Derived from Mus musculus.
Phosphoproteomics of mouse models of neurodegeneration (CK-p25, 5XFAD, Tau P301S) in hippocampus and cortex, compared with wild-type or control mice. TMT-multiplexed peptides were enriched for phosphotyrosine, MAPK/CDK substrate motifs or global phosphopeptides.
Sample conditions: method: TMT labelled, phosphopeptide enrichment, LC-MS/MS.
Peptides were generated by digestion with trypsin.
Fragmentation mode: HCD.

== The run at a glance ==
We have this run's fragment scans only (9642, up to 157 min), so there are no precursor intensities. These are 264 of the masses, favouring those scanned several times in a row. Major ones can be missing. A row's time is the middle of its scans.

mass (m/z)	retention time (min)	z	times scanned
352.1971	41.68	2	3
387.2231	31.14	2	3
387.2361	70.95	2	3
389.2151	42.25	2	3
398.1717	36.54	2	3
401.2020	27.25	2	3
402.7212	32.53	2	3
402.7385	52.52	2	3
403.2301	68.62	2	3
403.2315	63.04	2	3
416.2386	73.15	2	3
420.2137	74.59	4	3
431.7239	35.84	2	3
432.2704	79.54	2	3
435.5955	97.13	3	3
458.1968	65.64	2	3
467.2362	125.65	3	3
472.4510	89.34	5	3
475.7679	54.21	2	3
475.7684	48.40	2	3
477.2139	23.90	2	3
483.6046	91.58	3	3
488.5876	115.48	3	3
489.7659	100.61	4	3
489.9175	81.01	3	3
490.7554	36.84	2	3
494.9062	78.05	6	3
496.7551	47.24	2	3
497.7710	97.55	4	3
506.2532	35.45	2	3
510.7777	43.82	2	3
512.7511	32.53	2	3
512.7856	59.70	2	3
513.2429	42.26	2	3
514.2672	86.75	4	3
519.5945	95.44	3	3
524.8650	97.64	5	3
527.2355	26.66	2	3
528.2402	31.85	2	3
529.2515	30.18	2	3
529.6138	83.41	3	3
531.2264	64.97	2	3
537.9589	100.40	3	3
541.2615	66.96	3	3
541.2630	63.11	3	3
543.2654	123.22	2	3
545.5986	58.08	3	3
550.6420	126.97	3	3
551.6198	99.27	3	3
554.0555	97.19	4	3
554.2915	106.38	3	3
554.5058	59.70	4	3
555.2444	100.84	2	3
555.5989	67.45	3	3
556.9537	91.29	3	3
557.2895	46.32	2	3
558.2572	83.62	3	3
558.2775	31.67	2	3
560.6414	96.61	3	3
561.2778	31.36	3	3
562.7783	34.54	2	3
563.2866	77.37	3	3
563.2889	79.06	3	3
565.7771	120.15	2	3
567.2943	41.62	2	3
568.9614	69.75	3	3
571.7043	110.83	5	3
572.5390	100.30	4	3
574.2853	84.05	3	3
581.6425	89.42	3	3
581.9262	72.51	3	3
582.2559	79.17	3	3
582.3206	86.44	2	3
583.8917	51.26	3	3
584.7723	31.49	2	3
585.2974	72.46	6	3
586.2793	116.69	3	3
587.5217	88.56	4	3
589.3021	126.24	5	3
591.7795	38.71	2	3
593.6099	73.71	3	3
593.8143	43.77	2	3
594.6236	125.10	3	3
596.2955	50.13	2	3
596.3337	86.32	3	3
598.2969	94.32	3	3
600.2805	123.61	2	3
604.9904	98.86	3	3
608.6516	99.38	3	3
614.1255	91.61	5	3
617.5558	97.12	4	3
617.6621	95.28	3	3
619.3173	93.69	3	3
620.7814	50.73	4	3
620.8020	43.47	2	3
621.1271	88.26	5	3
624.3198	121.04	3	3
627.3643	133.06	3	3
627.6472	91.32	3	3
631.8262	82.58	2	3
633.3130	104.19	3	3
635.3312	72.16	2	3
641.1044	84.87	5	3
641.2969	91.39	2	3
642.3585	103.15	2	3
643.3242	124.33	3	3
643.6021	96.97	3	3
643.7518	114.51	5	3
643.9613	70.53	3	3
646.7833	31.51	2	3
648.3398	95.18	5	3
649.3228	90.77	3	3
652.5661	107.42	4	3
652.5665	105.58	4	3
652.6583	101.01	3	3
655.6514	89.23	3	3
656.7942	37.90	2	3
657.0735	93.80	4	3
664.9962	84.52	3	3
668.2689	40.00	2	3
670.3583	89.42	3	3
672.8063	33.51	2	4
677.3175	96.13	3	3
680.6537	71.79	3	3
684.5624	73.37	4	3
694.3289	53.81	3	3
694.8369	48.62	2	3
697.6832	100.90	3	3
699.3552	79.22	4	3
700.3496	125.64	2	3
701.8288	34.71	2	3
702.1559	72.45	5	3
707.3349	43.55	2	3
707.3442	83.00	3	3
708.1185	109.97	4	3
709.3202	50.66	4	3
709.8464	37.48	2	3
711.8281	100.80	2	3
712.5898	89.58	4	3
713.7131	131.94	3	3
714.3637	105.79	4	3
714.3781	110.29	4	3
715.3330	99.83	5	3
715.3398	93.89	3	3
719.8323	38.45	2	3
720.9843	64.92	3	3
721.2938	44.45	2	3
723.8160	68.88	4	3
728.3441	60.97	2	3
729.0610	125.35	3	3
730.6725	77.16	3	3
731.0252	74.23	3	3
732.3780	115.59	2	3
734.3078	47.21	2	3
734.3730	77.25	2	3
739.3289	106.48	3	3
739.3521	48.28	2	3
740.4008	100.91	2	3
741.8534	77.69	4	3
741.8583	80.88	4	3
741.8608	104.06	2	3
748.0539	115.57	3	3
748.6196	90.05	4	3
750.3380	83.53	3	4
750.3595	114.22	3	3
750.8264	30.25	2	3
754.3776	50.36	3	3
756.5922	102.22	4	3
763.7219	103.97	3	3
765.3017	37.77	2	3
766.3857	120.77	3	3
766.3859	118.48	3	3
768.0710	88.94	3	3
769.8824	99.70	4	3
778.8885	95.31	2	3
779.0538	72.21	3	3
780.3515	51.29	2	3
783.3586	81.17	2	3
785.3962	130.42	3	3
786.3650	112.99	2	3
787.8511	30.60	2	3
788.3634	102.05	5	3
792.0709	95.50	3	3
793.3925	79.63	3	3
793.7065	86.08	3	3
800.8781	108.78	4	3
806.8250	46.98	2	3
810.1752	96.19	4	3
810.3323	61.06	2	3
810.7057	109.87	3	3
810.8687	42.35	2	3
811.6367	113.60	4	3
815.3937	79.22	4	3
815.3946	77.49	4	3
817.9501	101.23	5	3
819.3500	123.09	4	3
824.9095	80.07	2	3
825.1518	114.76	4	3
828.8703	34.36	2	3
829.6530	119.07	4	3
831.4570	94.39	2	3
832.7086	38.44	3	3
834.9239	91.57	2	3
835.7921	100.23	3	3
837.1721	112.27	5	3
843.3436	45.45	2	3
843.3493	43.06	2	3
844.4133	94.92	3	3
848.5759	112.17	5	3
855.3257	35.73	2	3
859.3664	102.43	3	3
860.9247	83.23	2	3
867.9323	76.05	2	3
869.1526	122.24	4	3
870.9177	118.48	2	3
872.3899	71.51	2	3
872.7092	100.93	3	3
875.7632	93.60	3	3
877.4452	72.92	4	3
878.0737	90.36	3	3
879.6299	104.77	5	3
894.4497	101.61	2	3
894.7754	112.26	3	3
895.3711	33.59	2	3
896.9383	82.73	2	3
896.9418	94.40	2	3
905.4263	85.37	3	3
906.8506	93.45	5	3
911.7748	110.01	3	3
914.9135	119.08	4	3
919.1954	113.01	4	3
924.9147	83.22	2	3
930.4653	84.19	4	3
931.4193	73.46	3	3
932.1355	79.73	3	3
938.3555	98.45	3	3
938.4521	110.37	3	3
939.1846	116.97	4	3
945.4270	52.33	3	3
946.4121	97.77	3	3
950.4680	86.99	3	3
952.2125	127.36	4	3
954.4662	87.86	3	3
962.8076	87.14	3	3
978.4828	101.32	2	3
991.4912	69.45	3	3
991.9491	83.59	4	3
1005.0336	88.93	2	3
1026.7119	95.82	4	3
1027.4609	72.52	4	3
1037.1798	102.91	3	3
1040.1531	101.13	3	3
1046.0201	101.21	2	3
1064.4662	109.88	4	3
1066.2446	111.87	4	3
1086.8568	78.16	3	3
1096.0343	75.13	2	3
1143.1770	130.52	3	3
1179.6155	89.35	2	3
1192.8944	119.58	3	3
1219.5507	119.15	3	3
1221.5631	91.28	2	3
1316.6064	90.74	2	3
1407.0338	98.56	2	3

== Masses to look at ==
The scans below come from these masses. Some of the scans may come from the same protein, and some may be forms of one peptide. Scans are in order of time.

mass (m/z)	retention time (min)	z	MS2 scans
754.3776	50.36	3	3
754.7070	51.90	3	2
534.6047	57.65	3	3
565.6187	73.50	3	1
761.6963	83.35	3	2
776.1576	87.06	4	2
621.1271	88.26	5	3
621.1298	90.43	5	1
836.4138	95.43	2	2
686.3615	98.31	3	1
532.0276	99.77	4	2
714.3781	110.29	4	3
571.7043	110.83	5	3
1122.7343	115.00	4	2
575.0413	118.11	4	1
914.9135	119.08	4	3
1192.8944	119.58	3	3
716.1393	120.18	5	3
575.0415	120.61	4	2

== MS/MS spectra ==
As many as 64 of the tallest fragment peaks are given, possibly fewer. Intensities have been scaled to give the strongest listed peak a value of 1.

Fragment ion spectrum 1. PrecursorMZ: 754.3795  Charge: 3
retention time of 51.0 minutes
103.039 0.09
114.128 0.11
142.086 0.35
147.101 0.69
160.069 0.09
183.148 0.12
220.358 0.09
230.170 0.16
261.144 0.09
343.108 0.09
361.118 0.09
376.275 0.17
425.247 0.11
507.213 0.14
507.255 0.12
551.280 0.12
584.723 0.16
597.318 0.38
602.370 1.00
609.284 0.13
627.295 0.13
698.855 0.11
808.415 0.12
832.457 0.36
ID: (tmt)-HTEPNETT(ph)PLTEPEK(tmt) - 65%; or (tmt)-HTEPNET(ph)TPLTEPEK(tmt) - 25%
Same sequence; the site is what is uncertain.
Source protein: a variant or close relative of Neural cell adhesion molecule 1 (Ncam1, P13595)
Matched peaks, taking the likeliest candidate:
602.37 y3+
597.32 b3+
832.46 y5+
376.28 y1+
230.17 cleaved tag
808.42 b5+

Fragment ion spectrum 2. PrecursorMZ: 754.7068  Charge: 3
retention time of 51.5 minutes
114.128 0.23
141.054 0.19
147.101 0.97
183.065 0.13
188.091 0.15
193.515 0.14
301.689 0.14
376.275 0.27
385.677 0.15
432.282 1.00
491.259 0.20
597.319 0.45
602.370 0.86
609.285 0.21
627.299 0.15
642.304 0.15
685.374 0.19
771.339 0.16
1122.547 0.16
ID: (tmt)-HTEPNETT(ph)PLTEPEK(tmt) as its M+1 isotope - 40%; or (tmt)-HTEPNET(ph)TPLTEPEK(tmt) as its M+1 isotope - 10%; or (tmt)-HTEPNETTPLT(ph)EPEK(tmt) as its M+1 isotope - 10%
Same sequence; the site is what is uncertain.
Source protein: a variant or close relative of Neural cell adhesion molecule 1 (Ncam1, P13595), if the peptide is right
Matched peaks, taking the likeliest candidate:
602.37 y3+
597.32 b3+
376.28 y1+
301.69 y3++

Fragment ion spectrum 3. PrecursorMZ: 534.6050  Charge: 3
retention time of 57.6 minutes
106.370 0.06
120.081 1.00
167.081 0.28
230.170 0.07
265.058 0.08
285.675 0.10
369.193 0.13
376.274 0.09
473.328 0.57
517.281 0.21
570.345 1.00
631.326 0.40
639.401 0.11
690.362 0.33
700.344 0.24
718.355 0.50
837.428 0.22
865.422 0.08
ID: (tmt)-GTENSFPS(ph)PK(tmt) - 99%
Source protein: Nuclear distribution protein nudE-like 1 (Ndel1, Q9ERR1)
Matched peaks:
120.08 F immonium
473.33 y2+
718.36 b5+
631.33 b4+
690.36 a5+
700.34 b5-H2O+
837.43 a6+
517.28 b3+
369.19 y4++
639.40 y4-H3PO4+
376.27 y1+
865.42 b6+
265.06 internal-PS(ph)
230.17 cleaved tag

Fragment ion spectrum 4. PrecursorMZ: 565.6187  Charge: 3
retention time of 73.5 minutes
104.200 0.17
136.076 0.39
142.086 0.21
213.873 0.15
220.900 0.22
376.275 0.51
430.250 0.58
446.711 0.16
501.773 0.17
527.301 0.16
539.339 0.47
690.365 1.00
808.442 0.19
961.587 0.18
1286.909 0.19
ID: (tmt)-AEPYVAS(ph)EYK(tmt) - 99%
Source protein: Dedicator of cytokinesis protein 9 (Dock9, Q8BIK4)
Matched peaks:
690.37 b4+
430.25 b2+
376.28 y1+
539.34 y2+
136.08 Y immonium
808.44 y5-H3PO4+
527.30 b3+

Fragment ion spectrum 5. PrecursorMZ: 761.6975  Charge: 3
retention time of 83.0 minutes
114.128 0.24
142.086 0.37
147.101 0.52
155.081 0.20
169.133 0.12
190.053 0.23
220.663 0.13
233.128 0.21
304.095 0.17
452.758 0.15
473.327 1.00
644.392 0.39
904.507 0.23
ID: (ac)-M(ox)NPVYS(ph)PVQPGAPYGNPK(tmt) - 80%; or (ac)-M(ox)NPVY(ph)SPVQPGAPYGNPK(tmt) - 10%
Same sequence; the site is what is uncertain.
Source protein: Protein FAM168A (Fam168a, Q8BGZ2)
Matched peaks, taking the likeliest candidate:
473.33 y2+
644.39 y4+
904.51 y6+
190.05 b1+
155.08 internal-PG
304.10 b2+
452.76 y6++

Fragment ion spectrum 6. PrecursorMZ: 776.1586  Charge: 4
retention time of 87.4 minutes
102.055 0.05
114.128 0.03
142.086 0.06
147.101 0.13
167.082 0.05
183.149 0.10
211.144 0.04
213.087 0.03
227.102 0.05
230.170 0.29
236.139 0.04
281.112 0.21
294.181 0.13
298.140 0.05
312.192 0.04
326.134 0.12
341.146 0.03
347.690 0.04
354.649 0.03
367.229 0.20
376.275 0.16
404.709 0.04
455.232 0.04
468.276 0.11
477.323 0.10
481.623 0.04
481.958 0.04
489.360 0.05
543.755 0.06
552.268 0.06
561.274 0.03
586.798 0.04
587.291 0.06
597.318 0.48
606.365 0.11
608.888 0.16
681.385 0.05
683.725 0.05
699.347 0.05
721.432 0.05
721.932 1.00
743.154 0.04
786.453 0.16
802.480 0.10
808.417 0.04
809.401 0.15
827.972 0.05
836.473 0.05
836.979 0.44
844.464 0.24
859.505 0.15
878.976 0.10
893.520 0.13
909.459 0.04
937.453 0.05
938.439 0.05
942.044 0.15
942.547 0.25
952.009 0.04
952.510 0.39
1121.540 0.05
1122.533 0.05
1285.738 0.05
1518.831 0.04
ID: (tmt)-HTEPNETT(ph)PLTEPEK(tmt)GPVETK(tmt) - 60%; or (tmt)-HTEPNET(ph)TPLTEPEK(tmt)GPVETK(tmt) - 35%
Same sequence; the site is what is uncertain.
Source protein: a variant or close relative of Neural cell adhesion molecule 1 (Ncam1, P13595)
Matched peaks, taking the likeliest candidate:
721.93 y9++
597.32 b3+
836.98 y11++
230.17 cleaved tag
942.55 y13++ isotope
367.23 b1+
376.28 y1+
786.45 y10++
608.89 y7++
942.04 y13++
859.51 y6+
294.18 internal-PLT-H2O
893.52 y12++
468.28 b2+
606.37 y3+
183.15 internal-PL-CO
802.48 y5+
477.32 y2+
937.45 b6+
1122.53 b8-H3PO4+ isotope
827.97 y11-H2O++
102.06 E immonium
227.10 internal-EP
1121.54 b8-H3PO4+
347.69 b4++
909.46 a6+
808.42 b5+
481.96 y9+++ isotope
404.71 b5++
211.14 internal-PL
312.19 internal-PLT
481.62 y9+++
561.27 b8-H3PO4++
341.15 internal-EPN

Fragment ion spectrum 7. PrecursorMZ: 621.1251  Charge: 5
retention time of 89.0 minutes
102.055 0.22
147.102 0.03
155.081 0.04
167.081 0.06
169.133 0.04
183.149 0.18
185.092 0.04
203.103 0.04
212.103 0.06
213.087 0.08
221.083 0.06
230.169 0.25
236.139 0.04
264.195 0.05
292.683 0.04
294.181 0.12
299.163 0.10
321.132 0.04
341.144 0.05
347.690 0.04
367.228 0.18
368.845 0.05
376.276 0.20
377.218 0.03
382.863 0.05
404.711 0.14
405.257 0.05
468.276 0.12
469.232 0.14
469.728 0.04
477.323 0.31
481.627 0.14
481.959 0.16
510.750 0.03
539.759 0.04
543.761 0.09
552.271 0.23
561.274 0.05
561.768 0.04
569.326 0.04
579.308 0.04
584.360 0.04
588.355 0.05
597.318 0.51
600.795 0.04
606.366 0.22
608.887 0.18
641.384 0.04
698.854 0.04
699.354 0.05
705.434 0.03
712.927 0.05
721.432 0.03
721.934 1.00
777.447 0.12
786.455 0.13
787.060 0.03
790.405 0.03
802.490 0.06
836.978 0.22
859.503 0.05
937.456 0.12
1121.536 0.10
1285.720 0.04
ID: (tmt)-HTEPNET(ph)TPLTEPEK(tmt)GPVETK(tmt) - 60%; or (tmt)-HTEPNETT(ph)PLTEPEK(tmt)GPVETK(tmt) - 35%
Same sequence; the site is what is uncertain.
Source protein: a variant or close relative of Neural cell adhesion molecule 1 (Ncam1, P13595)
Matched peaks, taking the likeliest candidate:
721.93 y9++
597.32 b3+
477.32 y2+
230.17 cleaved tag
836.98 y11++
102.06 E immonium
606.37 y3+
376.28 y1+
608.89 y7++
367.23 b1+
481.96 y9+++ isotope
469.23 b6++
404.71 b5++
481.63 y9+++
786.46 y10++
777.45 y10-H2O++
468.28 b2+
937.46 b6+
299.16 b3++
1121.54 b8-H3PO4+
802.49 y5+
212.10 internal-PN
859.50 y6+
561.27 b8-H3PO4++
588.36 y3-H2O+
341.14 internal-EPN
712.93 y9-H2O++
579.31 b3-H2O+
641.38 internal-PEK(tmt)G
347.69 b4++
569.33 a3+
584.36 internal-PEK(tmt)
155.08 internal-GP
510.75 b7-H3PO4++
790.41 b5-H2O+
705.43 y4+

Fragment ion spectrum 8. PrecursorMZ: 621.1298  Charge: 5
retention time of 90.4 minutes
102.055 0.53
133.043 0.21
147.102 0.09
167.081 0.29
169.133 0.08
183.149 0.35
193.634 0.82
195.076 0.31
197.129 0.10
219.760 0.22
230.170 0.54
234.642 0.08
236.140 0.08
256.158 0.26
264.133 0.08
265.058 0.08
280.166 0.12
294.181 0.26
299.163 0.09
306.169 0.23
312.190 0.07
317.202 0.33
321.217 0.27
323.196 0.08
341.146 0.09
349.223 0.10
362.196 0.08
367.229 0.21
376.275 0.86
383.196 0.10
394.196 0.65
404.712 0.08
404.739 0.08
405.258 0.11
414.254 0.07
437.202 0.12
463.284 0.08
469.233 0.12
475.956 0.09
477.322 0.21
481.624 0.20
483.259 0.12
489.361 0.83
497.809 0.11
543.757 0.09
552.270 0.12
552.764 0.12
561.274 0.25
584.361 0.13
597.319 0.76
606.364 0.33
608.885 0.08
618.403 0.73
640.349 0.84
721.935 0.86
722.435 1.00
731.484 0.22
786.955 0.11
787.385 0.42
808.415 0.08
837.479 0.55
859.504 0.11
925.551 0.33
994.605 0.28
ID: (tmt)-HTEPNETT(ph)PLTEPEK(tmt)GPVETK(tmt) - 55%; or (tmt)-HTEPNET(ph)TPLTEPEK(tmt)GPVETK(tmt) - 35%
Same sequence; the site is what is uncertain.
Source protein: a variant or close relative of Neural cell adhesion molecule 1 (Ncam1, P13595)
Matched peaks, taking the likeliest candidate:
722.44 y9++ isotope
376.28 y1+
721.94 y9++
597.32 b3+
230.17 cleaved tag
102.06 E immonium
606.36 y3+
294.18 internal-PLT-H2O
561.27 b8-H3PO4++
477.32 y2+
367.23 b1+
481.62 y9+++
584.36 internal-PEK(tmt)
469.23 b6++
859.50 y6+
341.15 internal-EPN
299.16 b3++
234.64 b2++
404.71 b5++
808.42 b5+
608.89 y7++
312.19 internal-PLT

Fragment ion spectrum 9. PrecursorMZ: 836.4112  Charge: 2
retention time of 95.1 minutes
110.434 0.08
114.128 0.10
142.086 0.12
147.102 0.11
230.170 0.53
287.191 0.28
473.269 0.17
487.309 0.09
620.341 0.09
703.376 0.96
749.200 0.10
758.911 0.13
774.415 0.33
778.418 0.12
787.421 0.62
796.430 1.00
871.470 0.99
ID: (tmt)-GWFT(ph)PPK(tmt)EDG - 99%
Source protein: Expressed sequence AA414768 (AA414768, A0ABJ3HP67)
Matched peaks:
871.47 y6+
703.38 b4-H3PO4+
787.42 parent-H3PO4++
230.17 cleaved tag
774.42 y5+
287.19 b1+
473.27 b2+
620.34 b3+
487.31 internal-K(tmt)E

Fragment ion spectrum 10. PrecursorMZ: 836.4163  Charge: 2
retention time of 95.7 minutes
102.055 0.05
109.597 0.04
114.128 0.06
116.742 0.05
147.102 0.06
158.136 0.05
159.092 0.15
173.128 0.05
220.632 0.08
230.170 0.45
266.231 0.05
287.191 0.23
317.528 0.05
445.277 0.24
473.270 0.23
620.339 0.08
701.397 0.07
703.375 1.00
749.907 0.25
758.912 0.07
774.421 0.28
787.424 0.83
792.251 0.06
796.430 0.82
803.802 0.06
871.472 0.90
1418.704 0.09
The same precursor as scan 9. Shared peaks include that scan's b1+, b2+, b3+, y5+ and y6+.
ID: (tmt)-GWFT(ph)PPK(tmt)EDG - 99%
Source protein: Expressed sequence AA414768 (AA414768, A0ABJ3HP67)
Matched peaks:
703.38 b4-H3PO4+
871.47 y6+
787.42 parent-H3PO4++
230.17 cleaved tag
774.42 y5+
749.91 b9-H3PO4++
445.28 a2+
287.19 b1+
473.27 b2+
159.09 W immonium
620.34 b3+
102.06 E immonium

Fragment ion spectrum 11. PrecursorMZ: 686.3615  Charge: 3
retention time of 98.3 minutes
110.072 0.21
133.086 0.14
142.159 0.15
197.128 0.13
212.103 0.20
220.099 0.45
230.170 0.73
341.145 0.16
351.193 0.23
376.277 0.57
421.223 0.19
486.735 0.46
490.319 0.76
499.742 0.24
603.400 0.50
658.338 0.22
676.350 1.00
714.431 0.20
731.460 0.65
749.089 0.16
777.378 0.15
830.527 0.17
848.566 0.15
ID: (tmt)-FDTT(ph)PNELVQLNK(tmt) - 75%; or (tmt)-FDT(ph)TPNELVQLNK(tmt) - 25%
Same sequence; the site is what is uncertain.
Source protein: Oxidation resistance protein 1 (Oxr1, Q4KMM3)
Matched peaks, taking the likeliest candidate:
676.35 b4-H3PO4+
490.32 y2+
230.17 cleaved tag
731.46 y4+
376.28 y1+
603.40 y3+
212.10 internal-PN
714.43 y4-NH3+
830.53 y5+
341.15 internal-PNE

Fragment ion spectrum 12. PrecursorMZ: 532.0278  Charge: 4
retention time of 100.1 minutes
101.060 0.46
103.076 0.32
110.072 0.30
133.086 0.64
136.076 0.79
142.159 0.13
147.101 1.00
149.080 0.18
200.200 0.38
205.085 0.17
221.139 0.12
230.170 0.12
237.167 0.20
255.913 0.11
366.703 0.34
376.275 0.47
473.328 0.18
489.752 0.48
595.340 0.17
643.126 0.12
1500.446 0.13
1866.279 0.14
ID: (tmt)-HLDHYT(ph)VYNLSPK(tmt) - 55%; or (tmt)-HLDHYTVYNLS(ph)PK(tmt) - 20%; or (tmt)-HLDHY(ph)TVYNLSPK(tmt) - 5%
Same sequence; the site is what is uncertain.
Source protein: Auxilin (Dnajc6, Q80TZ3)
Matched peaks, taking the likeliest candidate:
136.08 Y immonium
489.75 b6-H3PO4++
376.28 y1+
366.70 b4++
110.07 H immonium
237.17 y2++
473.33 y2+
595.34 b3+
230.17 cleaved tag

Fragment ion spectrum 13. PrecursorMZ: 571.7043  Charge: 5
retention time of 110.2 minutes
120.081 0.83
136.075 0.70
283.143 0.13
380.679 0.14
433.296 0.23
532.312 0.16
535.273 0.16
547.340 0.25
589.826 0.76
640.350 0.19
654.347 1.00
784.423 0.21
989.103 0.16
ID: (tmt)-DK(tmt)PTYDEIFYTLS(ph)PVNGK(tmt) - 60%; or (tmt)-DK(tmt)PTYDEIFY(ph)TLSPVNGK(tmt) - 20%; or (tmt)-DK(tmt)PTYDEIFYT(ph)LSPVNGK(tmt) - 5%
Same sequence; the site is what is uncertain.
Source protein: EH domain-containing protein 1 (Ehd1, Q9WVK4)
Matched peaks, taking the likeliest candidate:
654.35 b7++
120.08 F immonium
589.83 b6++
136.08 Y immonium
547.34 y3+
433.30 y2+
784.42 b9++
532.31 b5++

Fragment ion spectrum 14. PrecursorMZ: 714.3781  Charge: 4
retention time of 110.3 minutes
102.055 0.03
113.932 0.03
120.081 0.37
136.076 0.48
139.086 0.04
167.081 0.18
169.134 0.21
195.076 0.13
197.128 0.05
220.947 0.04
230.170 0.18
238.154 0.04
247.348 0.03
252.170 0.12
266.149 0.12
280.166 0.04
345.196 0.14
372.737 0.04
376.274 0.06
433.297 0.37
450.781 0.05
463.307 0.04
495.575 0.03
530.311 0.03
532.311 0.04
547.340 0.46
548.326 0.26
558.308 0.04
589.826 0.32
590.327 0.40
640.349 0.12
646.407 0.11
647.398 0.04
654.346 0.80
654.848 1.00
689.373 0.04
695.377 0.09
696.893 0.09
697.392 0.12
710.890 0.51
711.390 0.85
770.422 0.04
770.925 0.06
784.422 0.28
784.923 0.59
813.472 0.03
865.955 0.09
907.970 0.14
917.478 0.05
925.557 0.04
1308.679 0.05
ID: (tmt)-DK(tmt)PTYDEIFYTLS(ph)PVNGK(tmt) - 85%; or (tmt)-DK(tmt)PTYDEIFYT(ph)LSPVNGK(tmt) - 5%
Same sequence; the site is what is uncertain.
Source protein: EH domain-containing protein 1 (Ehd1, Q9WVK4)
Matched peaks, taking the likeliest candidate:
654.85 b7++ isotope
711.39 b8++ isotope
654.35 b7++
710.89 b8++
136.08 Y immonium
547.34 y3+
590.33 b6++ isotope
120.08 F immonium
433.30 y2+
589.83 b6++
784.42 b9++
169.13 internal-PV-CO
230.17 cleaved tag
345.20 b1+
907.97 b11-NH3++
646.41 y4+
865.96 b10++
376.27 y1+
450.78 b4++
197.13 internal-PV
925.56 y7-H3PO4+
532.31 b5++
530.31 y3-NH3+
102.06 E immonium

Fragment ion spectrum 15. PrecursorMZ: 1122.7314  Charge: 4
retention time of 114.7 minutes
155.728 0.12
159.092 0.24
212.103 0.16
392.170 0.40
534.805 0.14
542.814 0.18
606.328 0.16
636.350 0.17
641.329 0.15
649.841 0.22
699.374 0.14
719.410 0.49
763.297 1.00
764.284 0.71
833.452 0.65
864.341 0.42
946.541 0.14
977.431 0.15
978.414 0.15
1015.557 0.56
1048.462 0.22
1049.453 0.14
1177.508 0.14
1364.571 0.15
ID: (tmt)-TSSTINLS(ph)PGEVEDEEEDPNSC(cam)GPTGLWEALTPC(cam)NGC(cam)R - 90%
Source protein: Ankyrin repeat and sterile alpha motif domain-containing protein 1B (Anks1b, Q8BIZ1)
Matched peaks:
763.30 y6+
833.45 b6+
1015.56 b8-H3PO4+
719.41 b5+
864.34 y7+
392.17 y3+
159.09 W immonium
1048.46 y9+
212.10 internal-PN
606.33 b4+
977.43 y8+
1177.51 y10+
946.54 b7+

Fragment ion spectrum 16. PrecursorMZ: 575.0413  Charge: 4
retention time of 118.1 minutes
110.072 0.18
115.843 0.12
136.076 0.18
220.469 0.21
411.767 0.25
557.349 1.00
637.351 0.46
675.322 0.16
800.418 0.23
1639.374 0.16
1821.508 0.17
ID: (tmt)-VIDLT(ph)PPWEHYC(cam)TK(tmt) - 90%
Source protein: Auxilin (Dnajc6, Q80TZ3)
Matched peaks:
557.35 b3+
637.35 y3+
800.42 y4+
110.07 H immonium
136.08 Y immonium
675.32 y8++

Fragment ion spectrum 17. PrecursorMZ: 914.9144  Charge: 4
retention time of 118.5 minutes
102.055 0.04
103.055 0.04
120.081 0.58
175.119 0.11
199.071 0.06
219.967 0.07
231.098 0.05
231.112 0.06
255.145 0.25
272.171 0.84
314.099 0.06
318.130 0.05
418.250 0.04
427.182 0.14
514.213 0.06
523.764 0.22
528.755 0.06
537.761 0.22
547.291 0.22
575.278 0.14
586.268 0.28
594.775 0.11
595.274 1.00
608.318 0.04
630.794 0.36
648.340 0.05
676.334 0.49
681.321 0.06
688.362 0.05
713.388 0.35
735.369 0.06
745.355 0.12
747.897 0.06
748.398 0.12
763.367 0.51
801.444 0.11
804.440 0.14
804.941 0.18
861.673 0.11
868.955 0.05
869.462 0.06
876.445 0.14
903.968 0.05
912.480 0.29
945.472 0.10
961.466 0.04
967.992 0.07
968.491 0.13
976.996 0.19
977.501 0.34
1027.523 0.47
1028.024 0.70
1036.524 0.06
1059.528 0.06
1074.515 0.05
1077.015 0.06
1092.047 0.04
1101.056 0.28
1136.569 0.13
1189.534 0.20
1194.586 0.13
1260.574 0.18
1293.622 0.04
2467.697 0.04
ID: (tmt)-STEESLS(ph)EDAFTESELS(ph)PIREELLSSEPR - 99%
Source protein: Oxidation resistance protein 1 (Oxr1, Q4KMM3)
Matched peaks:
272.17 y2+
1028.02 y18-H3PO4++ isotope
120.08 F immonium
763.37 b5+
676.33 b4+
1027.52 y18-H3PO4++
713.39 y12++
977.50 y17-H3PO4++ isotope
912.48 y8-H2O+
1101.06 y19-H3PO4++
255.15 y2-NH3+
547.29 b3+
1189.53 b9-H3PO4+
977.00 y17-H3PO4++
804.94 y14-H3PO4++ isotope
1260.57 b10-H3PO4+
804.44 y14-H3PO4++
575.28 y5+
876.45 b6+
1136.57 y20-H3PO4++
745.36 b5-H2O+
175.12 y1+
801.44 y7+
945.47 b7-H3PO4+
735.37 a5+
869.46 y15-H3PO4++ isotope
1059.53 y9+
747.90 y13-H3PO4++
231.10 internal-TE
648.34 a4+
1074.52 b8-H3PO4+
688.36 y6+
868.96 y15-H3PO4++
318.13 internal-TES
961.47 y16++
608.32 y10++
418.25 b2+
102.06 E immonium

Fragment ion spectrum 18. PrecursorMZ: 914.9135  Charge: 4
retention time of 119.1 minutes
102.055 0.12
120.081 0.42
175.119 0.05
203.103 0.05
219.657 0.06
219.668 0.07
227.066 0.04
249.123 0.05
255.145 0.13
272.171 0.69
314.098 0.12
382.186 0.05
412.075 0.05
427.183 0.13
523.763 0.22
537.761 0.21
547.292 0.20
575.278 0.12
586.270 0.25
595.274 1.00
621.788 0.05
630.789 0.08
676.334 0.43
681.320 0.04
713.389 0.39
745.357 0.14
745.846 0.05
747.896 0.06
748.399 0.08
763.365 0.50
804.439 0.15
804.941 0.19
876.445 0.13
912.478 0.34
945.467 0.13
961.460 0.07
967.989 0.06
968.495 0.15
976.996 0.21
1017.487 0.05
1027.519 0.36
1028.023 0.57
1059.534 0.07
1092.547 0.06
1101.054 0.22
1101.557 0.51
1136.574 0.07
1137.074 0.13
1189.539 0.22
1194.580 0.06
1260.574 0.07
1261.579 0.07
Same precursor as scan 17. Shared peaks include that scan's b5+, b6+, y1+, y2+, y5+, y9+, y12++ and y16++.
ID: (tmt)-STEESLS(ph)EDAFTESELS(ph)PIREELLSSEPR - 99%
Source protein: Oxidation resistance protein 1 (Oxr1, Q4KMM3)
Matched peaks:
272.17 y2+
1028.02 y18-H3PO4++ isotope
1101.56 y19-H3PO4++ isotope
763.37 b5+
676.33 b4+
120.08 F immonium
713.39 y12++
1027.52 y18-H3PO4++
912.48 y8-H2O+
1101.05 y19-H3PO4++
1189.54 b9-H3PO4+
977.00 y17-H3PO4++
547.29 b3+
804.94 y14-H3PO4++ isotope
804.44 y14-H3PO4++
745.36 b5-H2O+
255.15 y2-NH3+
945.47 b7-H3PO4+
1137.07 y20-H3PO4++ isotope
876.45 b6+
102.06 E immonium
575.28 y5+
748.40 y13-H3PO4++ isotope
1261.58 b10-H3PO4+ isotope
1136.57 y20-H3PO4++
1260.57 b10-H3PO4+
961.46 y16++
1059.53 y9+
747.90 y13-H3PO4++
175.12 y1+
412.08 internal-S(ph)ED
249.12 internal-FT

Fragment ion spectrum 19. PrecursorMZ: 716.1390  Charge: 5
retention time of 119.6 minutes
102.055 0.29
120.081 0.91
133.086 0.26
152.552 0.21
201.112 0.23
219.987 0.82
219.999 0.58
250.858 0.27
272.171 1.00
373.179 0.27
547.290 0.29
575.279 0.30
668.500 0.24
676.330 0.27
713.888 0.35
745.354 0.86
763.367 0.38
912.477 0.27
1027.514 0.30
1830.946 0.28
Against scan 18, this peptide measures about 79.97 Da lighter. Shared peaks include that scan's b3+, b4+, b5+, y2+ and y5+.
ID: (tmt)-STEESLSEDAFTESELS(ph)PIREELLSSEPR - 65%; or (tmt)-STEESLSEDAFTES(ph)ELSPIREELLSSEPR - 20%
Same sequence; the site is what is uncertain.
Source protein: Oxidation resistance protein 1 (Oxr1, Q4KMM3)
Matched peaks, taking the likeliest candidate:
272.17 y2+
120.08 F immonium
745.35 b5-H2O+
763.37 b5+
1027.51 y18-H3PO4++
575.28 y5+
547.29 b3+
102.06 E immonium
676.33 b4+
912.48 y8-H2O+
201.11 y3++

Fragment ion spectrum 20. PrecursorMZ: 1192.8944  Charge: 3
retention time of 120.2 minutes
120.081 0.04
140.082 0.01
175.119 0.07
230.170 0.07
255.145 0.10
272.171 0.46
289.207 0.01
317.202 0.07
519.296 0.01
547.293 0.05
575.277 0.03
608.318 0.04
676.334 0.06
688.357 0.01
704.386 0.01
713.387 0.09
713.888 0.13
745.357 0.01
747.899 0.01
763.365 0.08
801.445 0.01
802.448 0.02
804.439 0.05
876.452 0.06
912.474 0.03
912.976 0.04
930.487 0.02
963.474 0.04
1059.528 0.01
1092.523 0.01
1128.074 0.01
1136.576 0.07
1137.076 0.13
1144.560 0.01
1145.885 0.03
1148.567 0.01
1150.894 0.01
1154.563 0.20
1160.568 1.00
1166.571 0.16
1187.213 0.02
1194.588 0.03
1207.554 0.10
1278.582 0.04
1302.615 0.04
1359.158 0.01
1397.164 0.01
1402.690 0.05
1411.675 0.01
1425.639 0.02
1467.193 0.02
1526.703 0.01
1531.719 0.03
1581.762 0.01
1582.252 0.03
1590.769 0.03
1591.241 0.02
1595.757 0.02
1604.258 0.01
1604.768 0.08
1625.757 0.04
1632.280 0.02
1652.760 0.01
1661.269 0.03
Against scan 18, the neutral mass is about 79.96 Da lighter. Recurring here: scan 18's b4+, b5+, b6+, y1+, y2+, y5+, y9+ and y12++.
ID: (tmt)-STEESLSEDAFTESELS(ph)PIREELLSSEPR - 99%
Source protein: Oxidation resistance protein 1 (Oxr1, Q4KMM3)
Matched peaks:
272.17 y2+
1137.08 y20-H3PO4++ isotope
713.89 y12++ isotope
1207.55 b9+
255.15 y2-NH3+
713.39 y12++
763.37 b5+
317.20 b1+
175.12 y1+
1136.58 y20-H3PO4++
230.17 cleaved tag
876.45 b6+
676.33 b4+
547.29 b3+
804.44 y14-H3PO4++
963.47 b7+
1278.58 b10+
120.08 F immonium
608.32 y10++
912.47 y8-H2O+
575.28 y5+
930.49 y8+
1187.21 parent-NH3+++
1526.70 b12+
801.45 y7+
745.36 b5-H2O+
688.36 y6+
1059.53 y9+
704.39 y12-H2O++
1092.52 b8+
289.21 a1+
519.30 a3+
1604.26 b27-H3PO4++
747.90 y13-H3PO4++

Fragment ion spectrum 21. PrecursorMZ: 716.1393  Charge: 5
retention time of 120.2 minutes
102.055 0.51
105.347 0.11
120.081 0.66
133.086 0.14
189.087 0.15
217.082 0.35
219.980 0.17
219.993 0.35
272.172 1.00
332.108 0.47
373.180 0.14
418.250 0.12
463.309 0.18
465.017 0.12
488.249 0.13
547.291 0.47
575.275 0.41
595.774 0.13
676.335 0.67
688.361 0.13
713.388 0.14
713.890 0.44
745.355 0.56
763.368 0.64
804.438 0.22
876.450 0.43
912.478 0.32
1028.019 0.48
The same neutral mass as scan 20, at another charge and at about the same time. Shared peaks include scan 20's b3+, b4+, b5+, b6+, y2+, y5+, y6+ and y12++.
ID: (tmt)-STEESLSEDAFTESELS(ph)PIREELLSSEPR - 85%
Source protein: Oxidation resistance protein 1 (Oxr1, Q4KMM3)
Matched peaks:
272.17 y2+
676.34 b4+
120.08 F immonium
763.37 b5+
745.36 b5-H2O+
102.06 E immonium
547.29 b3+
332.11 internal-SED
876.45 b6+
575.28 y5+
217.08 internal-ES
912.48 y8-H2O+
804.44 y14-H3PO4++
189.09 internal-ES-CO
713.39 y12++
688.36 y6+
488.25 y4+
418.25 b2+

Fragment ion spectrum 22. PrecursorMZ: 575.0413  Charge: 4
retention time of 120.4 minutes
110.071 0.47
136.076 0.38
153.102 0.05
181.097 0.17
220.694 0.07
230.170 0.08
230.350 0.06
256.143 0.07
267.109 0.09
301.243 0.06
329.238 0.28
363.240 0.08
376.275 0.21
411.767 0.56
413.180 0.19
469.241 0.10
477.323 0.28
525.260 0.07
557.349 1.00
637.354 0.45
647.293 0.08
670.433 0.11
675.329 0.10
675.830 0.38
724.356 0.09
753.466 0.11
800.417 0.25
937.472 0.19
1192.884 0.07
The same precursor as scan 16, but 2 min later. Shared peaks include scan 16's b3+, y3+, y4+ and y8++.
ID: (tmt)-VIDLT(ph)PPWEHYC(cam)TK(tmt) - 99%
Source protein: Auxilin (Dnajc6, Q80TZ3)
Matched peaks:
557.35 b3+
110.07 H immonium
637.35 y3+
136.08 Y immonium
477.32 y2+
329.24 b1+
800.42 y4+
376.28 y1+
413.18 internal-PWE
937.47 y5+
670.43 b4+
753.47 b5-H3PO4+
675.33 y8++
469.24 y5++
267.11 internal-EH
230.17 cleaved tag
647.29 internal-PPWEH
301.24 a1+

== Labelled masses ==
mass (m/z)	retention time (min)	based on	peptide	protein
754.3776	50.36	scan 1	(tmt)-HTEPNETT(ph)PLTEPEK(tmt) (site uncertain)	a variant or close relative of Ncam1
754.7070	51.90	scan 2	(tmt)-HTEPNETT(ph)PLTEPEK(tmt) as its M+1 isotope (only a guess)	a variant or close relative of Ncam1, if the peptide is right
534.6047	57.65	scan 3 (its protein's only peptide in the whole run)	(tmt)-GTENSFPS(ph)PK(tmt)	Ndel1 (rests on one peptide)
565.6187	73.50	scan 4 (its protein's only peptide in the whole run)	(tmt)-AEPYVAS(ph)EYK(tmt)	Dock9 (rests on one peptide)
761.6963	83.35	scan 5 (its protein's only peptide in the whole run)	(ac)-M(ox)NPVYS(ph)PVQPGAPYGNPK(tmt) (site uncertain)	Fam168a (rests on one peptide)
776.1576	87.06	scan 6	(tmt)-HTEPNETT(ph)PLTEPEK(tmt)GPVETK(tmt) (site uncertain)	a variant or close relative of Ncam1
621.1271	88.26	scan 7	(tmt)-HTEPNET(ph)TPLTEPEK(tmt)GPVETK(tmt) (site uncertain)	a variant or close relative of Ncam1
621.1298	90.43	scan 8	(tmt)-HTEPNETT(ph)PLTEPEK(tmt)GPVETK(tmt) (site uncertain)	a variant or close relative of Ncam1
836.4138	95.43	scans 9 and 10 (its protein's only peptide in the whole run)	(tmt)-GWFT(ph)PPK(tmt)EDG	Expressed sequence AA414768 (A0ABJ3HP67) (rests on one peptide)
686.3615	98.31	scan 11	(tmt)-FDTT(ph)PNELVQLNK(tmt) (site uncertain)	Oxr1
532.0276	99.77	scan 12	(tmt)-HLDHYT(ph)VYNLSPK(tmt) (site uncertain)	Dnajc6
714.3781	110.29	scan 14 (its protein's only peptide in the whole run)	(tmt)-DK(tmt)PTYDEIFYTLS(ph)PVNGK(tmt) (site uncertain)	Ehd1 (rests on one peptide)
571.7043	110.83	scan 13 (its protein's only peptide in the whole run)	(tmt)-DK(tmt)PTYDEIFYTLS(ph)PVNGK(tmt) (site uncertain)	Ehd1 (rests on one peptide)
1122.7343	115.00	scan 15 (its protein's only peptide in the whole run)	(tmt)-TSSTINLS(ph)PGEVEDEEEDPNSC(cam)GPTGLWEALTPC(cam)NGC(cam)R	Anks1b (rests on one peptide)
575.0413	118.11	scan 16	(tmt)-VIDLT(ph)PPWEHYC(cam)TK(tmt)	Dnajc6
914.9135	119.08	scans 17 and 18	(tmt)-STEESLS(ph)EDAFTESELS(ph)PIREELLSSEPR	Oxr1
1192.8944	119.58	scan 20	(tmt)-STEESLSEDAFTESELS(ph)PIREELLSSEPR	Oxr1
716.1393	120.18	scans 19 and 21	(tmt)-STEESLSEDAFTESELS(ph)PIREELLSSEPR	Oxr1
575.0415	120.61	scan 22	(tmt)-VIDLT(ph)PPWEHYC(cam)TK(tmt)	Dnajc6

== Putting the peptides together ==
- Scans 1, 6, 7 and 8: 2 peptides of Neural cell adhesion molecule 1 (Ncam1, P13595) or of its close relatives. Scan 2 may belong here too.
- Scans 11, 17, 18, 19, 20 and 21: 2 peptides of Oxidation resistance protein 1 (Oxr1, Q4KMM3). These scans cover residues 115-127 and 330-358 of its 866 residues.
- Scans 12, 16 and 22: 2 peptides of Auxilin (Dnajc6, Q80TZ3). These scans cover residues 127-139 and 396-409 of its 938 residues.